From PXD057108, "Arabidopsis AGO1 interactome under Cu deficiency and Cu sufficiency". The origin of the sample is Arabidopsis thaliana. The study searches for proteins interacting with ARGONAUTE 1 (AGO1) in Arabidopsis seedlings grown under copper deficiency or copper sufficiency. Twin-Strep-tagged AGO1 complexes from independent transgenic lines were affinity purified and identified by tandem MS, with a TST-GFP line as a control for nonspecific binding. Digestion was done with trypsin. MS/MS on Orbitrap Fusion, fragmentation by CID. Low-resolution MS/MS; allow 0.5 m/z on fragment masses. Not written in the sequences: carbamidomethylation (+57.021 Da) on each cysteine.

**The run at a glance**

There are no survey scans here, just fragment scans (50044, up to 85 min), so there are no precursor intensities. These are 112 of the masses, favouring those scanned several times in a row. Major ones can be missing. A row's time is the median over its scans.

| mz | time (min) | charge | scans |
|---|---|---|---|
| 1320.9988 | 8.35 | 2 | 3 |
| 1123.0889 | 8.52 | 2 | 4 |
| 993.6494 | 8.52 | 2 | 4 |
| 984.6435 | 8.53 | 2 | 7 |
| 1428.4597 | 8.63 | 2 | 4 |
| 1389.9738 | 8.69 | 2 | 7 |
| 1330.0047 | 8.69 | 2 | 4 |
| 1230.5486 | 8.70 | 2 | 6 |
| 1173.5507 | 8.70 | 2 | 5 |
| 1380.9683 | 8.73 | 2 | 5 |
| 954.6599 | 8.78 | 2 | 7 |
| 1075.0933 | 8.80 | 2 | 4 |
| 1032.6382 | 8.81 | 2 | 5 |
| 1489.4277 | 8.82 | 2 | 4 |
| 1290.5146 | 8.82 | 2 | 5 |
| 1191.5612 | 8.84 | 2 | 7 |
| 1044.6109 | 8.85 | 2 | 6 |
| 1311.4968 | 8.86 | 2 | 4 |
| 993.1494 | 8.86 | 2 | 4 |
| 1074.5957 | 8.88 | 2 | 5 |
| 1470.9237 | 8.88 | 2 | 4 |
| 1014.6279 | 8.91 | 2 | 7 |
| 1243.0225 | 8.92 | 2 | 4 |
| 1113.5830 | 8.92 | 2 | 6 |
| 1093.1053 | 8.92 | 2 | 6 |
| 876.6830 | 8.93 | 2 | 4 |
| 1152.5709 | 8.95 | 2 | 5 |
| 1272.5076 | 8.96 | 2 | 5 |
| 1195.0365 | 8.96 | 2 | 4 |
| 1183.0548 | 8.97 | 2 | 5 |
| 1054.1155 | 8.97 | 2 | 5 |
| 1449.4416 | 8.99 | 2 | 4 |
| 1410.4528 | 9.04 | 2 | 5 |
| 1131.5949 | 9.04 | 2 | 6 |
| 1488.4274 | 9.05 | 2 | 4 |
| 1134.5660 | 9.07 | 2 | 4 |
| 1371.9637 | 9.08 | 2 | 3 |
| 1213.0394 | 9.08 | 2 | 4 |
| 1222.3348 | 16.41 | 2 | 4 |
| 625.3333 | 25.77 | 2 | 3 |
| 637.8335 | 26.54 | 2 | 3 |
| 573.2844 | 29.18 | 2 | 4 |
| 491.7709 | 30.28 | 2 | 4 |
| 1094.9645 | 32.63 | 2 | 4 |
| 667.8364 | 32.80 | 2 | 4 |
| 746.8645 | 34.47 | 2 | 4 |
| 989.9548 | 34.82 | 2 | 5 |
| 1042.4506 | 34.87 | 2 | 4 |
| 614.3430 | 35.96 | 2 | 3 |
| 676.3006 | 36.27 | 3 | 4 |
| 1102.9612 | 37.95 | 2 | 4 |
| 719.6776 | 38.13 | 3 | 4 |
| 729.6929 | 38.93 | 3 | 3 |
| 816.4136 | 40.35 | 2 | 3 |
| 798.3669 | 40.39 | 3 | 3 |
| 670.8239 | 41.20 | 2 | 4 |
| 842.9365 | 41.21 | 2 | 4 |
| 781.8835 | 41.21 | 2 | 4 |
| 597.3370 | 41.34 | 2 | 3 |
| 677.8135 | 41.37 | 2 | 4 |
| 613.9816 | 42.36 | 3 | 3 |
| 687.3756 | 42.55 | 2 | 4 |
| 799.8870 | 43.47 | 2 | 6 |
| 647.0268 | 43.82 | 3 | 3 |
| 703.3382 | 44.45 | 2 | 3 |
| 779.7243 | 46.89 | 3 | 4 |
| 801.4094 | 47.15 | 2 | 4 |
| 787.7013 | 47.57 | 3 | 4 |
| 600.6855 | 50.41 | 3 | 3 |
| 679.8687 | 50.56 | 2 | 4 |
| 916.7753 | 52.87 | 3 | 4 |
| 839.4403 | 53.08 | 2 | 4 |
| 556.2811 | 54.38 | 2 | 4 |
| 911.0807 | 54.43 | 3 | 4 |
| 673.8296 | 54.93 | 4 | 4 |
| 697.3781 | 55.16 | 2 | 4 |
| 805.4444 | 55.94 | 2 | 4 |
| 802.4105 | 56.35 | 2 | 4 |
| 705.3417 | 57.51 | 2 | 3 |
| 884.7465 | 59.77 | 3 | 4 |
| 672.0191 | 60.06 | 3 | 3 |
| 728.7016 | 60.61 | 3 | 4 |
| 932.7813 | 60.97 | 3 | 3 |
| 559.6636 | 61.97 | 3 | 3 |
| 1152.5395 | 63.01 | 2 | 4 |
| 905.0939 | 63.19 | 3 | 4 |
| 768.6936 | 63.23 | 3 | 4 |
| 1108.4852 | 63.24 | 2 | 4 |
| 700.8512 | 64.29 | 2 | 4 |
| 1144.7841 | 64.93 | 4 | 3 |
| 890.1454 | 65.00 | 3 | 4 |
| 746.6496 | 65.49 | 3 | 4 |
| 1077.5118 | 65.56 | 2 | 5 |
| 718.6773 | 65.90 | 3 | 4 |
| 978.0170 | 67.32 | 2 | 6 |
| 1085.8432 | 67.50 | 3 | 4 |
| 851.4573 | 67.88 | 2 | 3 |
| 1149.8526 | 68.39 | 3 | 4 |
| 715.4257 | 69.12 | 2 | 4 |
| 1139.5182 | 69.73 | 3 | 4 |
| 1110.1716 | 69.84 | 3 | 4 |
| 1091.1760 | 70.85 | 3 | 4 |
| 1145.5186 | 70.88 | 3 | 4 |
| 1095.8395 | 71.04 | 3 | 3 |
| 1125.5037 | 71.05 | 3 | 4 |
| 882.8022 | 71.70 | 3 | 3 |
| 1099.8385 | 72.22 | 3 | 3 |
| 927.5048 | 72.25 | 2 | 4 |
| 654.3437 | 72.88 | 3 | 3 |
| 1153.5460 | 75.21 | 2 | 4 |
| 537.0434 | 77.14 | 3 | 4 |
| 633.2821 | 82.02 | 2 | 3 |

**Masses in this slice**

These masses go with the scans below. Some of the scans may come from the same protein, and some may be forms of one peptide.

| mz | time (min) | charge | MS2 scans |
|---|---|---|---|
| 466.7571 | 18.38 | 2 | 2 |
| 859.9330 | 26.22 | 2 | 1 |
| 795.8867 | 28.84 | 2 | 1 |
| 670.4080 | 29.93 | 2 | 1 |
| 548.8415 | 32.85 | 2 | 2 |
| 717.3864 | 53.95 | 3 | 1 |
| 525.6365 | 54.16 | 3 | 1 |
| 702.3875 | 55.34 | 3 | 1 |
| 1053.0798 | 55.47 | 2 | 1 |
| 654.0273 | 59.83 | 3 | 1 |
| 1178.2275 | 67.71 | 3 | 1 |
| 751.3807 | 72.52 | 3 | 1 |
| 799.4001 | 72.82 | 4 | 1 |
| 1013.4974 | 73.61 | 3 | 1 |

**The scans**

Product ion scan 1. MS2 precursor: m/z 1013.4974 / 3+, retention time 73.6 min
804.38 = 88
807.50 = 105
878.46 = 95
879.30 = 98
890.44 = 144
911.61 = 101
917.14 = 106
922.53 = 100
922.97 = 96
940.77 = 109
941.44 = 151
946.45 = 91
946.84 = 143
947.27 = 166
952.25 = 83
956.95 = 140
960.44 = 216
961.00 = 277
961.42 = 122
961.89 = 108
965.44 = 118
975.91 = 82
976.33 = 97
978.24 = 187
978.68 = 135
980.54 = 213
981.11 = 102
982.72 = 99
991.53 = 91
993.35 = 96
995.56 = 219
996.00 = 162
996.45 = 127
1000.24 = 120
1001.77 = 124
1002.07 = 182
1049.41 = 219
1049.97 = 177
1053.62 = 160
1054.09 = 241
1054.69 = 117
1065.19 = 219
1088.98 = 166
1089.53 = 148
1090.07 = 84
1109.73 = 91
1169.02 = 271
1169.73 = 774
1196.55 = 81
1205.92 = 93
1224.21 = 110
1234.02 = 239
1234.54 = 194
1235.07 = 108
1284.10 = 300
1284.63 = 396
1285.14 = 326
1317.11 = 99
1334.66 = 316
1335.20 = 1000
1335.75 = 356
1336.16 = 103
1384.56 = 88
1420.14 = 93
Likeliest peptide: VTAVTTECAFDALNAASLLEREVEDASR
Certainty: 90%
Source protein: Alanine--tRNA ligase (ALATS, P36428)
Identified fragments: 922.53 (y17++) | 1053.62 (y19++) | 1088.98 (y20++) | 1169.02 (y21++) | 1284.10 (y23++) | 1334.66 (y24++)

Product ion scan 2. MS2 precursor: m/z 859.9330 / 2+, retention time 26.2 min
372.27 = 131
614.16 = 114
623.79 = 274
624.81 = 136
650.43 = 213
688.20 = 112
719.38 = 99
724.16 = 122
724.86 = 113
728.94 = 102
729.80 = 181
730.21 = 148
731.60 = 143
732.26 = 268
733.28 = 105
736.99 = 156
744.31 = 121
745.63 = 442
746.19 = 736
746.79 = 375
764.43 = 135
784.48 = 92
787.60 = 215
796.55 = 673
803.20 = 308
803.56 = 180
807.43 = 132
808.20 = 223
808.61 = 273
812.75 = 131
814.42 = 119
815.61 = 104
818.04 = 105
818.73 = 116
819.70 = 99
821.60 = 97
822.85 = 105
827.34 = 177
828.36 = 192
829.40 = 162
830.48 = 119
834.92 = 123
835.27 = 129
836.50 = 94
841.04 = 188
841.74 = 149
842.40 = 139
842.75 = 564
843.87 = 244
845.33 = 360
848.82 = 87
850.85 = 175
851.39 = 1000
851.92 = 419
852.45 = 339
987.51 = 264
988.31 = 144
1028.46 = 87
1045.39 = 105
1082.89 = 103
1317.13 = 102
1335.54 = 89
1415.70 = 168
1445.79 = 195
Likeliest peptide: EVEDASRAEGSALEKK
Certainty: 90%
Source protein: Alanine--tRNA ligase (ALATS, P36428)
Identified fragments: 732.26 (y7) | 733.28 (y7 isotope) | 746.19 (y14++) | 787.60 (b7) | 851.39 (parent-H2O++) | 851.92 (parent-NH3++) | 987.51 (b9) | 988.31 (b9 isotope)

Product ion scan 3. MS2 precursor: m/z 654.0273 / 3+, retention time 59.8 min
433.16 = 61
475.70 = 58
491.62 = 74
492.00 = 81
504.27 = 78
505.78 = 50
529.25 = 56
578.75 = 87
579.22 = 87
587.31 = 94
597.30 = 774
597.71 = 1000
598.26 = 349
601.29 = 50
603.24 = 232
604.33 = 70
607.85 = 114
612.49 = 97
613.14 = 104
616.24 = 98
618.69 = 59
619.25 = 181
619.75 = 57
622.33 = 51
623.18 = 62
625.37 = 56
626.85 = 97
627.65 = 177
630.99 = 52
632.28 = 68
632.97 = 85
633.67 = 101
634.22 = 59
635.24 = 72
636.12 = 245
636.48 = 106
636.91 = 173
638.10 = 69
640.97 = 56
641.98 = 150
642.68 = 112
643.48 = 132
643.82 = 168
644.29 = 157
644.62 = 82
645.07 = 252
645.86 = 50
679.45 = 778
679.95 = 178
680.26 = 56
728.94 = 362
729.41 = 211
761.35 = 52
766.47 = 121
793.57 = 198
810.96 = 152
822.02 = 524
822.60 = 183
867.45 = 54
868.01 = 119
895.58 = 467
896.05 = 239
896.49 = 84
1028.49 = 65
Likeliest peptide: AVFGEVYPDPVRVVSIGR
Certainty: 90%
Source protein: Alanine--tRNA ligase (ALATS, P36428)
Identified fragments: 492.00 (y9++) | 504.27 (b5) | 597.71 (y11++ or y16+++) | 603.24 (b6) | 604.33 (b6 isotope) | 679.45 (y12++) | 728.94 (y13++) | 766.47 (b7) | 793.57 (y14++) | 822.02 (y15++) | 867.45 (y8-H2O) | 895.58 (y16++)

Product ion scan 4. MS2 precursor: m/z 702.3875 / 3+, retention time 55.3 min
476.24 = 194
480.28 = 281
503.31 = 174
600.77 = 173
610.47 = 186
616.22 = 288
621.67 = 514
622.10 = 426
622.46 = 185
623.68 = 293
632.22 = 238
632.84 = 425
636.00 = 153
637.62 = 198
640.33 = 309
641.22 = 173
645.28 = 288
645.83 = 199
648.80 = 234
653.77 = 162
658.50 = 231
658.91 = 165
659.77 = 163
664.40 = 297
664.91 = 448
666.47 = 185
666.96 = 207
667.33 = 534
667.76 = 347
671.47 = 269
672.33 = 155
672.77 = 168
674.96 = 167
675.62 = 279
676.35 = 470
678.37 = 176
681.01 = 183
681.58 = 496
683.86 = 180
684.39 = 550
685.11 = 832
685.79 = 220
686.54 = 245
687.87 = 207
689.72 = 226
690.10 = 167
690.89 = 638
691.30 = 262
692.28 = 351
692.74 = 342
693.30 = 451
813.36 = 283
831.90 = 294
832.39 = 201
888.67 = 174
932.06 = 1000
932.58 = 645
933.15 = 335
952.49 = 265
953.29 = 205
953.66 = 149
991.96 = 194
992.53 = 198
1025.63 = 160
Likeliest peptide: IESIVNKQIKDELDVFSK
Certainty: 90%
Source protein: Alanine--tRNA ligase (ALATS, P36428)
Identified fragments: 480.28 (y4) | 664.91 (y17+++) | 813.36 (b14++) | 831.90 (y14++) | 888.67 (y15++) | 932.06 (y16++) | 952.49 (y8) | 1025.63 (b9)

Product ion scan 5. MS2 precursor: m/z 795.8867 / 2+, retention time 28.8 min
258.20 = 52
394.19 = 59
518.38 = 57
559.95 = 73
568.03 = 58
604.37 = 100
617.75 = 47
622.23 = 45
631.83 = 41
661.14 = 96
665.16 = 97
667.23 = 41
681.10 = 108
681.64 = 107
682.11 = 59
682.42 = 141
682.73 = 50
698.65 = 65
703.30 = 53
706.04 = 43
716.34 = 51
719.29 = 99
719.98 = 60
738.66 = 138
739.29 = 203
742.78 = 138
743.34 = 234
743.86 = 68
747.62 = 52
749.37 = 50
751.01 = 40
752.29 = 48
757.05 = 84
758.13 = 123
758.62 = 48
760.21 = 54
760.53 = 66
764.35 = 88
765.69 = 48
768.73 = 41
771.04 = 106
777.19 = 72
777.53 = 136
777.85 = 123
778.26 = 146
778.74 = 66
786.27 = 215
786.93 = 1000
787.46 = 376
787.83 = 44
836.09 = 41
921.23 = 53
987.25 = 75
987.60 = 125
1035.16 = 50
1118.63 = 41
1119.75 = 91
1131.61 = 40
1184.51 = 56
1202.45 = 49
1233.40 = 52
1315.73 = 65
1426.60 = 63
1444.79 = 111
Likeliest peptide: EVEDASRAEGSALEK
Certainty: 99%
Source protein: Alanine--tRNA ligase (ALATS, P36428)
Identified fragments: 258.20 (y2-H2O) | 559.95 (y11++) | 604.37 (y6) | 716.34 (y7-NH3) | 786.93 (parent-H2O++) | 987.60 (b9) | 1118.63 (y11) | 1131.61 (b11) | 1184.51 (b12-H2O) | 1202.45 (b12) | 1315.73 (b13) | 1426.60 (b14-H2O) | 1444.79 (b14)

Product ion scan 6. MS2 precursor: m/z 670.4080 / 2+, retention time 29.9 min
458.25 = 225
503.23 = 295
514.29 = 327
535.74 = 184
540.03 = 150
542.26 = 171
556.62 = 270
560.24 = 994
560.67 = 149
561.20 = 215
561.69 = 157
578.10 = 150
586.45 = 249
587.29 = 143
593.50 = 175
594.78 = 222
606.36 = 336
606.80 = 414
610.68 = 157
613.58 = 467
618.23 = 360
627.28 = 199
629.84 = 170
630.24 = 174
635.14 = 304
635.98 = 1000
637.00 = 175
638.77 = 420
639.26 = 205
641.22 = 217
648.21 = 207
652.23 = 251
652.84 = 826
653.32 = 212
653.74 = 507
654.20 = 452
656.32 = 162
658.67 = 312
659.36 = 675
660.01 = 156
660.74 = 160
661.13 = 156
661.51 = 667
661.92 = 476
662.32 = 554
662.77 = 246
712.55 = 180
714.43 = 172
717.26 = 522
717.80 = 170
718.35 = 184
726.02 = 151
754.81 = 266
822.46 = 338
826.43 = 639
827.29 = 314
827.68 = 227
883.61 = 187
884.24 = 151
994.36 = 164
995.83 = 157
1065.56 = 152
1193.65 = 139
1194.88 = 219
Likeliest peptide: SRVDAAIIPAAKK
Certainty: 40%
Source protein: Alanine--tRNA ligase (ALATS, P36428), if the peptide is right
Identified fragments: 458.25 (b4) | 514.29 (y5) | 627.28 (y6) | 661.51 (parent-H2O++) | 826.43 (b8) | 827.29 (b8 isotope) | 1065.56 (b11) | 1193.65 (b12)

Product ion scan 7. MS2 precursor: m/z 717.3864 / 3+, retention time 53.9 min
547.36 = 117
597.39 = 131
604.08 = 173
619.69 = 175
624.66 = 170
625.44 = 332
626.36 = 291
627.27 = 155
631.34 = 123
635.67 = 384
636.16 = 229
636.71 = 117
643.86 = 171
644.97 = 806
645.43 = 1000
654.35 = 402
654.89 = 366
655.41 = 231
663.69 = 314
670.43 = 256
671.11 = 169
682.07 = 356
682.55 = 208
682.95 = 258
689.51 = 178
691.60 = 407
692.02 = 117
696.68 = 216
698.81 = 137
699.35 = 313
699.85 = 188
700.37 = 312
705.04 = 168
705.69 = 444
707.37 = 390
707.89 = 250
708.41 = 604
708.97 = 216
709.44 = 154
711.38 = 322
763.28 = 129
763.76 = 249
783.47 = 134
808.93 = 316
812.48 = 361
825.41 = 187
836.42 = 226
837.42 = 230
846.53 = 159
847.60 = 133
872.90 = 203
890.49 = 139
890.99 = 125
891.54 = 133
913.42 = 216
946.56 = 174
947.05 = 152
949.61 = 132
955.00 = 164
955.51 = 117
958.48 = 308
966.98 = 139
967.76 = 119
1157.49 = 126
Likeliest peptide: QIKDELDVFSKEAVLSEAK as its M+1 isotope
Certainty: 50%
Source protein: Alanine--tRNA ligase (ALATS, P36428), if the peptide is right
Identified fragments: 547.36 (y5) | 644.97 (b17+++) | 654.35 (y12++) | 711.38 (parent-H2O+++) | 825.41 (b7-NH3) | 846.53 (y8) | 890.49 (y16++)

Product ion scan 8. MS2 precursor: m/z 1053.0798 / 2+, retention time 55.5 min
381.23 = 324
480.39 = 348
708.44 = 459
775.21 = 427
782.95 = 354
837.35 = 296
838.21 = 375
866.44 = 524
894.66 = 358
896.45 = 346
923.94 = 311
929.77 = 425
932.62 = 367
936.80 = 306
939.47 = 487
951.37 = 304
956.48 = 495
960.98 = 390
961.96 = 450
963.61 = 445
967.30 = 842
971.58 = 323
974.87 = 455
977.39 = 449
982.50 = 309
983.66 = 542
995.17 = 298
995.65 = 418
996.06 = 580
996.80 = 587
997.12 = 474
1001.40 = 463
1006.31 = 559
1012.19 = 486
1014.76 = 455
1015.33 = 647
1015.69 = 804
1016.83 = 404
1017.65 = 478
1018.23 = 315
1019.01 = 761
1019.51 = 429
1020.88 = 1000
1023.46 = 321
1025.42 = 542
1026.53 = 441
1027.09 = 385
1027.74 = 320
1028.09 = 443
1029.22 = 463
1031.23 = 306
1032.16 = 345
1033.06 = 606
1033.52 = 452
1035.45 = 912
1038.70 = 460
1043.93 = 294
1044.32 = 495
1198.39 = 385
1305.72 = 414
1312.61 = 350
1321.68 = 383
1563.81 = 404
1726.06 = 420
Likeliest peptide: IESIVNKQIKDELDVFSK
Certainty: 90%
Source protein: Alanine--tRNA ligase (ALATS, P36428)
Identified fragments: 381.23 (y3) | 480.39 (y4) | 708.44 (y6) | 837.35 (y7) | 996.80 (y17++) | 1025.42 (b9) | 1026.53 (b9 isotope) | 1044.32 (parent-H2O++) | 1321.68 (y11) | 1563.81 (y13)

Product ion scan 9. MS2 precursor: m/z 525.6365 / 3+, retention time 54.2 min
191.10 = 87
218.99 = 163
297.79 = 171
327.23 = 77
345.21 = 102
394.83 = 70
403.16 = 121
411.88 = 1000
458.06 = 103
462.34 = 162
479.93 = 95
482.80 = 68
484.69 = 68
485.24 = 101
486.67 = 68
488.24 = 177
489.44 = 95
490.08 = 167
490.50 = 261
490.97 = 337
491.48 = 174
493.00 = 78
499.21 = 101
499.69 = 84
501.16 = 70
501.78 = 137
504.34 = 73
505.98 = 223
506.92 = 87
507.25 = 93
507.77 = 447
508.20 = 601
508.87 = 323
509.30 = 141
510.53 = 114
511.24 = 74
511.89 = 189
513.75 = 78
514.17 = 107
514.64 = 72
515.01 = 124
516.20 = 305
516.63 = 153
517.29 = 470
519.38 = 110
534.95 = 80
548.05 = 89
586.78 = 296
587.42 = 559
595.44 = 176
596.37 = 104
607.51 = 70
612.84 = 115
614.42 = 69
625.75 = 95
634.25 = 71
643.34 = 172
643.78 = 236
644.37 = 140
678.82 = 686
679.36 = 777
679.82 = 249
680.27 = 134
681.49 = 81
Likeliest peptide: AFALLSEEGIAKGIR
Certainty: 90%
Source protein: Alanine--tRNA ligase (ALATS, P36428)
Identified fragments: 191.10 (a2) | 218.99 (b2) | 345.21 (y3) | 403.16 (b4) | 486.67 (y9++) | 516.20 (b5 or b10++) | 586.78 (y11++) | 643.34 (y12++) | 679.36 (y13++)

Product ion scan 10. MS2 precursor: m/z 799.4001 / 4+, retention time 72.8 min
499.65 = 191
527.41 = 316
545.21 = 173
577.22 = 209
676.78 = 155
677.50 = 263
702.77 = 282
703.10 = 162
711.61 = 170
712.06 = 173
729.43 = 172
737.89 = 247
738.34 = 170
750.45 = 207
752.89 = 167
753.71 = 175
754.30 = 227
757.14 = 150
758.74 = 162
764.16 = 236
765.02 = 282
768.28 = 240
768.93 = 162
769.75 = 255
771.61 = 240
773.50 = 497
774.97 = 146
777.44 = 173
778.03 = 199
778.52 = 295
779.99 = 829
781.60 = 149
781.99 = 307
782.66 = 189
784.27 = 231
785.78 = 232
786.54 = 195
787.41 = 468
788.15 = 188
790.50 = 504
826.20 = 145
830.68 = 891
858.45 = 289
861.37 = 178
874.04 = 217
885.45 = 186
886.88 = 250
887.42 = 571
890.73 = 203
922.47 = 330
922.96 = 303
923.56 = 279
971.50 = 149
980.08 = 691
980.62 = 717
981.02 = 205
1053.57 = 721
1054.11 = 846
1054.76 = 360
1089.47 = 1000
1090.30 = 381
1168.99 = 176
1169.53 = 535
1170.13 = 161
Likeliest peptide: RVTAVTTECAFDALNAASLLEREVEDASR
Certainty: 99%
Source protein: Alanine--tRNA ligase (ALATS, P36428)
Identified fragments: 527.41 (b5) | 545.21 (b10++) | 577.22 (y5) | 712.06 (b13++) | 729.43 (b7) | 768.28 (b14++) | 773.50 (y14++) | 779.99 (y21+++) | 830.68 (y15++) | 858.45 (b8) | 886.88 (y16++) | 922.47 (y17++) | 980.08 (y18++) | 1089.47 (b10 or y20++) | 1169.53 (y21++)

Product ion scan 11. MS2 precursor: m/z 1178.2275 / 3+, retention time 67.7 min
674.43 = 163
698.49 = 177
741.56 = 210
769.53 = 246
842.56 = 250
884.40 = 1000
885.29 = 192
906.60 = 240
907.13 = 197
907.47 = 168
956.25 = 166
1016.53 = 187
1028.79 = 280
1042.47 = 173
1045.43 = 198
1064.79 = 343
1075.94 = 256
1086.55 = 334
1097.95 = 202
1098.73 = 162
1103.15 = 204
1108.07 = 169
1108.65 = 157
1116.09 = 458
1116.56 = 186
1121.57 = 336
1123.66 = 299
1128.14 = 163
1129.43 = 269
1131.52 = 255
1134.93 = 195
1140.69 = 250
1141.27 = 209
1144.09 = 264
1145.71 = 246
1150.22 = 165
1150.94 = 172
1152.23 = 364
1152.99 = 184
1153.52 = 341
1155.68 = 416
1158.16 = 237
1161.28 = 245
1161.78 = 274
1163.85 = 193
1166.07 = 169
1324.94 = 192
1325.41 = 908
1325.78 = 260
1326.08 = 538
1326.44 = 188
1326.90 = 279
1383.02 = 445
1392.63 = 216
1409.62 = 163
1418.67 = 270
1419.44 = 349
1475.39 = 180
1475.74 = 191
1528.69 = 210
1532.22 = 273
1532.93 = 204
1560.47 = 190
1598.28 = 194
Likeliest peptide: KVEDLLADPENNEWSLLSSEFCGGTHITNTR
Certainty: 90%
Source protein: Alanine--tRNA ligase (ALATS, P36428)
Identified fragments: 698.49 (b6) | 769.53 (b7) | 842.56 (y7) | 884.40 (b8) | 885.29 (b8 isotope) | 956.25 (y9) | 1086.55 (b29+++) | 1097.95 (y19++) | 1116.56 (y10) | 1325.41 (y23++) | 1383.02 (y24++) | 1392.63 (y12)

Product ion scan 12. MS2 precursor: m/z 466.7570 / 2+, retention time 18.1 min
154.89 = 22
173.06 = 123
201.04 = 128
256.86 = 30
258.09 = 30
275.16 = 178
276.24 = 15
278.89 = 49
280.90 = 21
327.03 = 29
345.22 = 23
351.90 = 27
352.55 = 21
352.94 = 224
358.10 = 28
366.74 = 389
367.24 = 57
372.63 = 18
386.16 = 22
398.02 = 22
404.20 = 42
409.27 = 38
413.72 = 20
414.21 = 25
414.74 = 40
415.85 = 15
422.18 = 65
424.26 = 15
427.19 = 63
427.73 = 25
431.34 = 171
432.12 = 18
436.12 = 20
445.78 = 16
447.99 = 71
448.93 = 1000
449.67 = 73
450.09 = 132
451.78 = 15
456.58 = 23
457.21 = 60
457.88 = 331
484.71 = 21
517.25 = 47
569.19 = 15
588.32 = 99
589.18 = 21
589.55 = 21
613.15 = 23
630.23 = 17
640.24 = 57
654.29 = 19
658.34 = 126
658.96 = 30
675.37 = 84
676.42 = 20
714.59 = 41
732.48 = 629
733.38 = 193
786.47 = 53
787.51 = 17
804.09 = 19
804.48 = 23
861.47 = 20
Likeliest peptide: AEGSALEKK
Certainty: 99%
Source protein: Alanine--tRNA ligase (ALATS, P36428)
Identified fragments: 173.06 (a2) | 201.04 (b2) | 275.16 (y2) | 327.03 (b4-H2O) | 345.22 (b4) | 366.74 (y7++) | 386.16 (y3-H2O) | 404.20 (y3) | 431.34 (y8++) | 457.88 (parent-H2O++) | 517.25 (y4) | 588.32 (y5) | 589.18 (y5 isotope) | 640.24 (b7-H2O) | 658.34 (b7 or y6-NH3) | 675.37 (y6) | 676.42 (y6 isotope) | 732.48 (y7) | 733.38 (y7 isotope) | 786.47 (b8) | 787.51 (b8 isotope)

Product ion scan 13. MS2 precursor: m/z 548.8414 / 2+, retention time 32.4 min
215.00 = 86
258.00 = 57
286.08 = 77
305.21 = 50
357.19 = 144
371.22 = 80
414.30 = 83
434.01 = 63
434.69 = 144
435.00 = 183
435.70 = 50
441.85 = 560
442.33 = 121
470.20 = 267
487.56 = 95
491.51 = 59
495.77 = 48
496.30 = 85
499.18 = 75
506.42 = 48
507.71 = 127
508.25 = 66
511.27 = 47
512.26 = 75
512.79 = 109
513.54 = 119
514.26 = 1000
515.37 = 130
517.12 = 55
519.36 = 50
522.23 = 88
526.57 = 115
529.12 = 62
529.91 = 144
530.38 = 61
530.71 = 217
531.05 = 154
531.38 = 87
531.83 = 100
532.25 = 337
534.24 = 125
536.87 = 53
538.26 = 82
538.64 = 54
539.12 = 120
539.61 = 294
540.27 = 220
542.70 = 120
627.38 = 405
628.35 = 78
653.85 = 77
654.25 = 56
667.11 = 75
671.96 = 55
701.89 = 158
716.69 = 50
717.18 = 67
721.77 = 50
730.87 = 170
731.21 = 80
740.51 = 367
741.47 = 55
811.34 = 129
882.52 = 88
Likeliest peptide: VDAAIIPAAKK
Certainty: 99%
Source protein: Alanine--tRNA ligase (ALATS, P36428)
Identified fragments: 215.00 (b2) | 286.08 (b3) | 357.19 (b4) | 441.85 (y9++) | 470.20 (b5) | 496.30 (y5-H2O) | 514.26 (y5) | 515.37 (y5 isotope) | 627.38 (y6) | 628.35 (y6 isotope) | 740.51 (y7) | 741.47 (y7 isotope) | 882.52 (y9)

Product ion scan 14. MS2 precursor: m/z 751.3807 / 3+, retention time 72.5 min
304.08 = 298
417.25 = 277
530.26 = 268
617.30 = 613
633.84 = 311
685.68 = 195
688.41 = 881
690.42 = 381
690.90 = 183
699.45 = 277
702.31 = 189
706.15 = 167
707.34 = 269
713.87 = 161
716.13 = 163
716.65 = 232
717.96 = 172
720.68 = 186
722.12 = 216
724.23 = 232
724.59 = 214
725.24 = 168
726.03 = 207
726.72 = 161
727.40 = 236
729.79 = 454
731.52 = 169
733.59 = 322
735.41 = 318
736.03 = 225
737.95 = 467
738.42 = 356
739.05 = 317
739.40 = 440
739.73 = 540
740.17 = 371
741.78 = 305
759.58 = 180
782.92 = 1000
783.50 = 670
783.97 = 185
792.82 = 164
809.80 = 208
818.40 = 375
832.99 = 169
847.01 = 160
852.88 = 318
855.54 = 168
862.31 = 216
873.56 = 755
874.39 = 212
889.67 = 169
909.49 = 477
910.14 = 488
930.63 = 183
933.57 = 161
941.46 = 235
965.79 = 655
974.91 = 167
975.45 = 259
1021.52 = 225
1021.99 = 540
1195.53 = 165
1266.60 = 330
Likeliest peptide: VTAVTTECAFDALNAASLLER
Certainty: 99%
Source protein: Alanine--tRNA ligase (ALATS, P36428)
Identified fragments: 304.08 (y2) | 417.25 (y3) | 530.26 (y4) | 617.30 (y5) | 633.84 (b12++) | 688.41 (y6) | 690.42 (b13++) | 702.31 (b7) | 738.42 (b14-H2O++) | 759.58 (y7) | 782.92 (b15++) | 818.40 (b16++) | 852.88 (b17-H2O++) | 855.54 (y8-H2O) | 862.31 (b8 or b17++) | 873.56 (y8) | 874.39 (y8 isotope) | 909.49 (b18-H2O++) | 933.57 (b9) | 941.46 (y17++) | 975.45 (b19++) | 1195.53 (b11) | 1266.60 (b12)

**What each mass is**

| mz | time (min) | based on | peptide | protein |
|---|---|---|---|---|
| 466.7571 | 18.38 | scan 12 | AEGSALEKK | ALATS |
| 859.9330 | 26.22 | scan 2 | EVEDASRAEGSALEKK | ALATS |
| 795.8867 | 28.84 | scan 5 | EVEDASRAEGSALEK | ALATS |
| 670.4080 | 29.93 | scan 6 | SRVDAAIIPAAKK (only a guess) | ALATS, if the peptide is right |
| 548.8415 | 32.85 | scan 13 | VDAAIIPAAKK | ALATS |
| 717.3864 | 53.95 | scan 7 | QIKDELDVFSKEAVLSEAK as its M+1 isotope (uncertain) | ALATS, if the peptide is right |
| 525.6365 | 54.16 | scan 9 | AFALLSEEGIAKGIR | ALATS |
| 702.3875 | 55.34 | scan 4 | IESIVNKQIKDELDVFSK | ALATS |
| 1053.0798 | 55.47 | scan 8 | IESIVNKQIKDELDVFSK | ALATS |
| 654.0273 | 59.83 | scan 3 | AVFGEVYPDPVRVVSIGR | ALATS |
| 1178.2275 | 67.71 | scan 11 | KVEDLLADPENNEWSLLSSEFCGGTHITNTR | ALATS |
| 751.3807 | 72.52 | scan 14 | VTAVTTECAFDALNAASLLER | ALATS |
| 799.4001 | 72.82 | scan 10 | RVTAVTTECAFDALNAASLLEREVEDASR | ALATS |
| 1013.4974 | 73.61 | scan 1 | VTAVTTECAFDALNAASLLEREVEDASR | ALATS |

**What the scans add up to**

- Scans 1, 2, 3, 4, 5, 8, 9, 10, 11, 12, 13 and 14: 11 peptides of Alanine--tRNA ligase (ALATS, P36428). These scans cover residues 694-711, 726-774, 778-830 and 838-848 of its 1003 residues. Scans 6 and 7 may belong here too.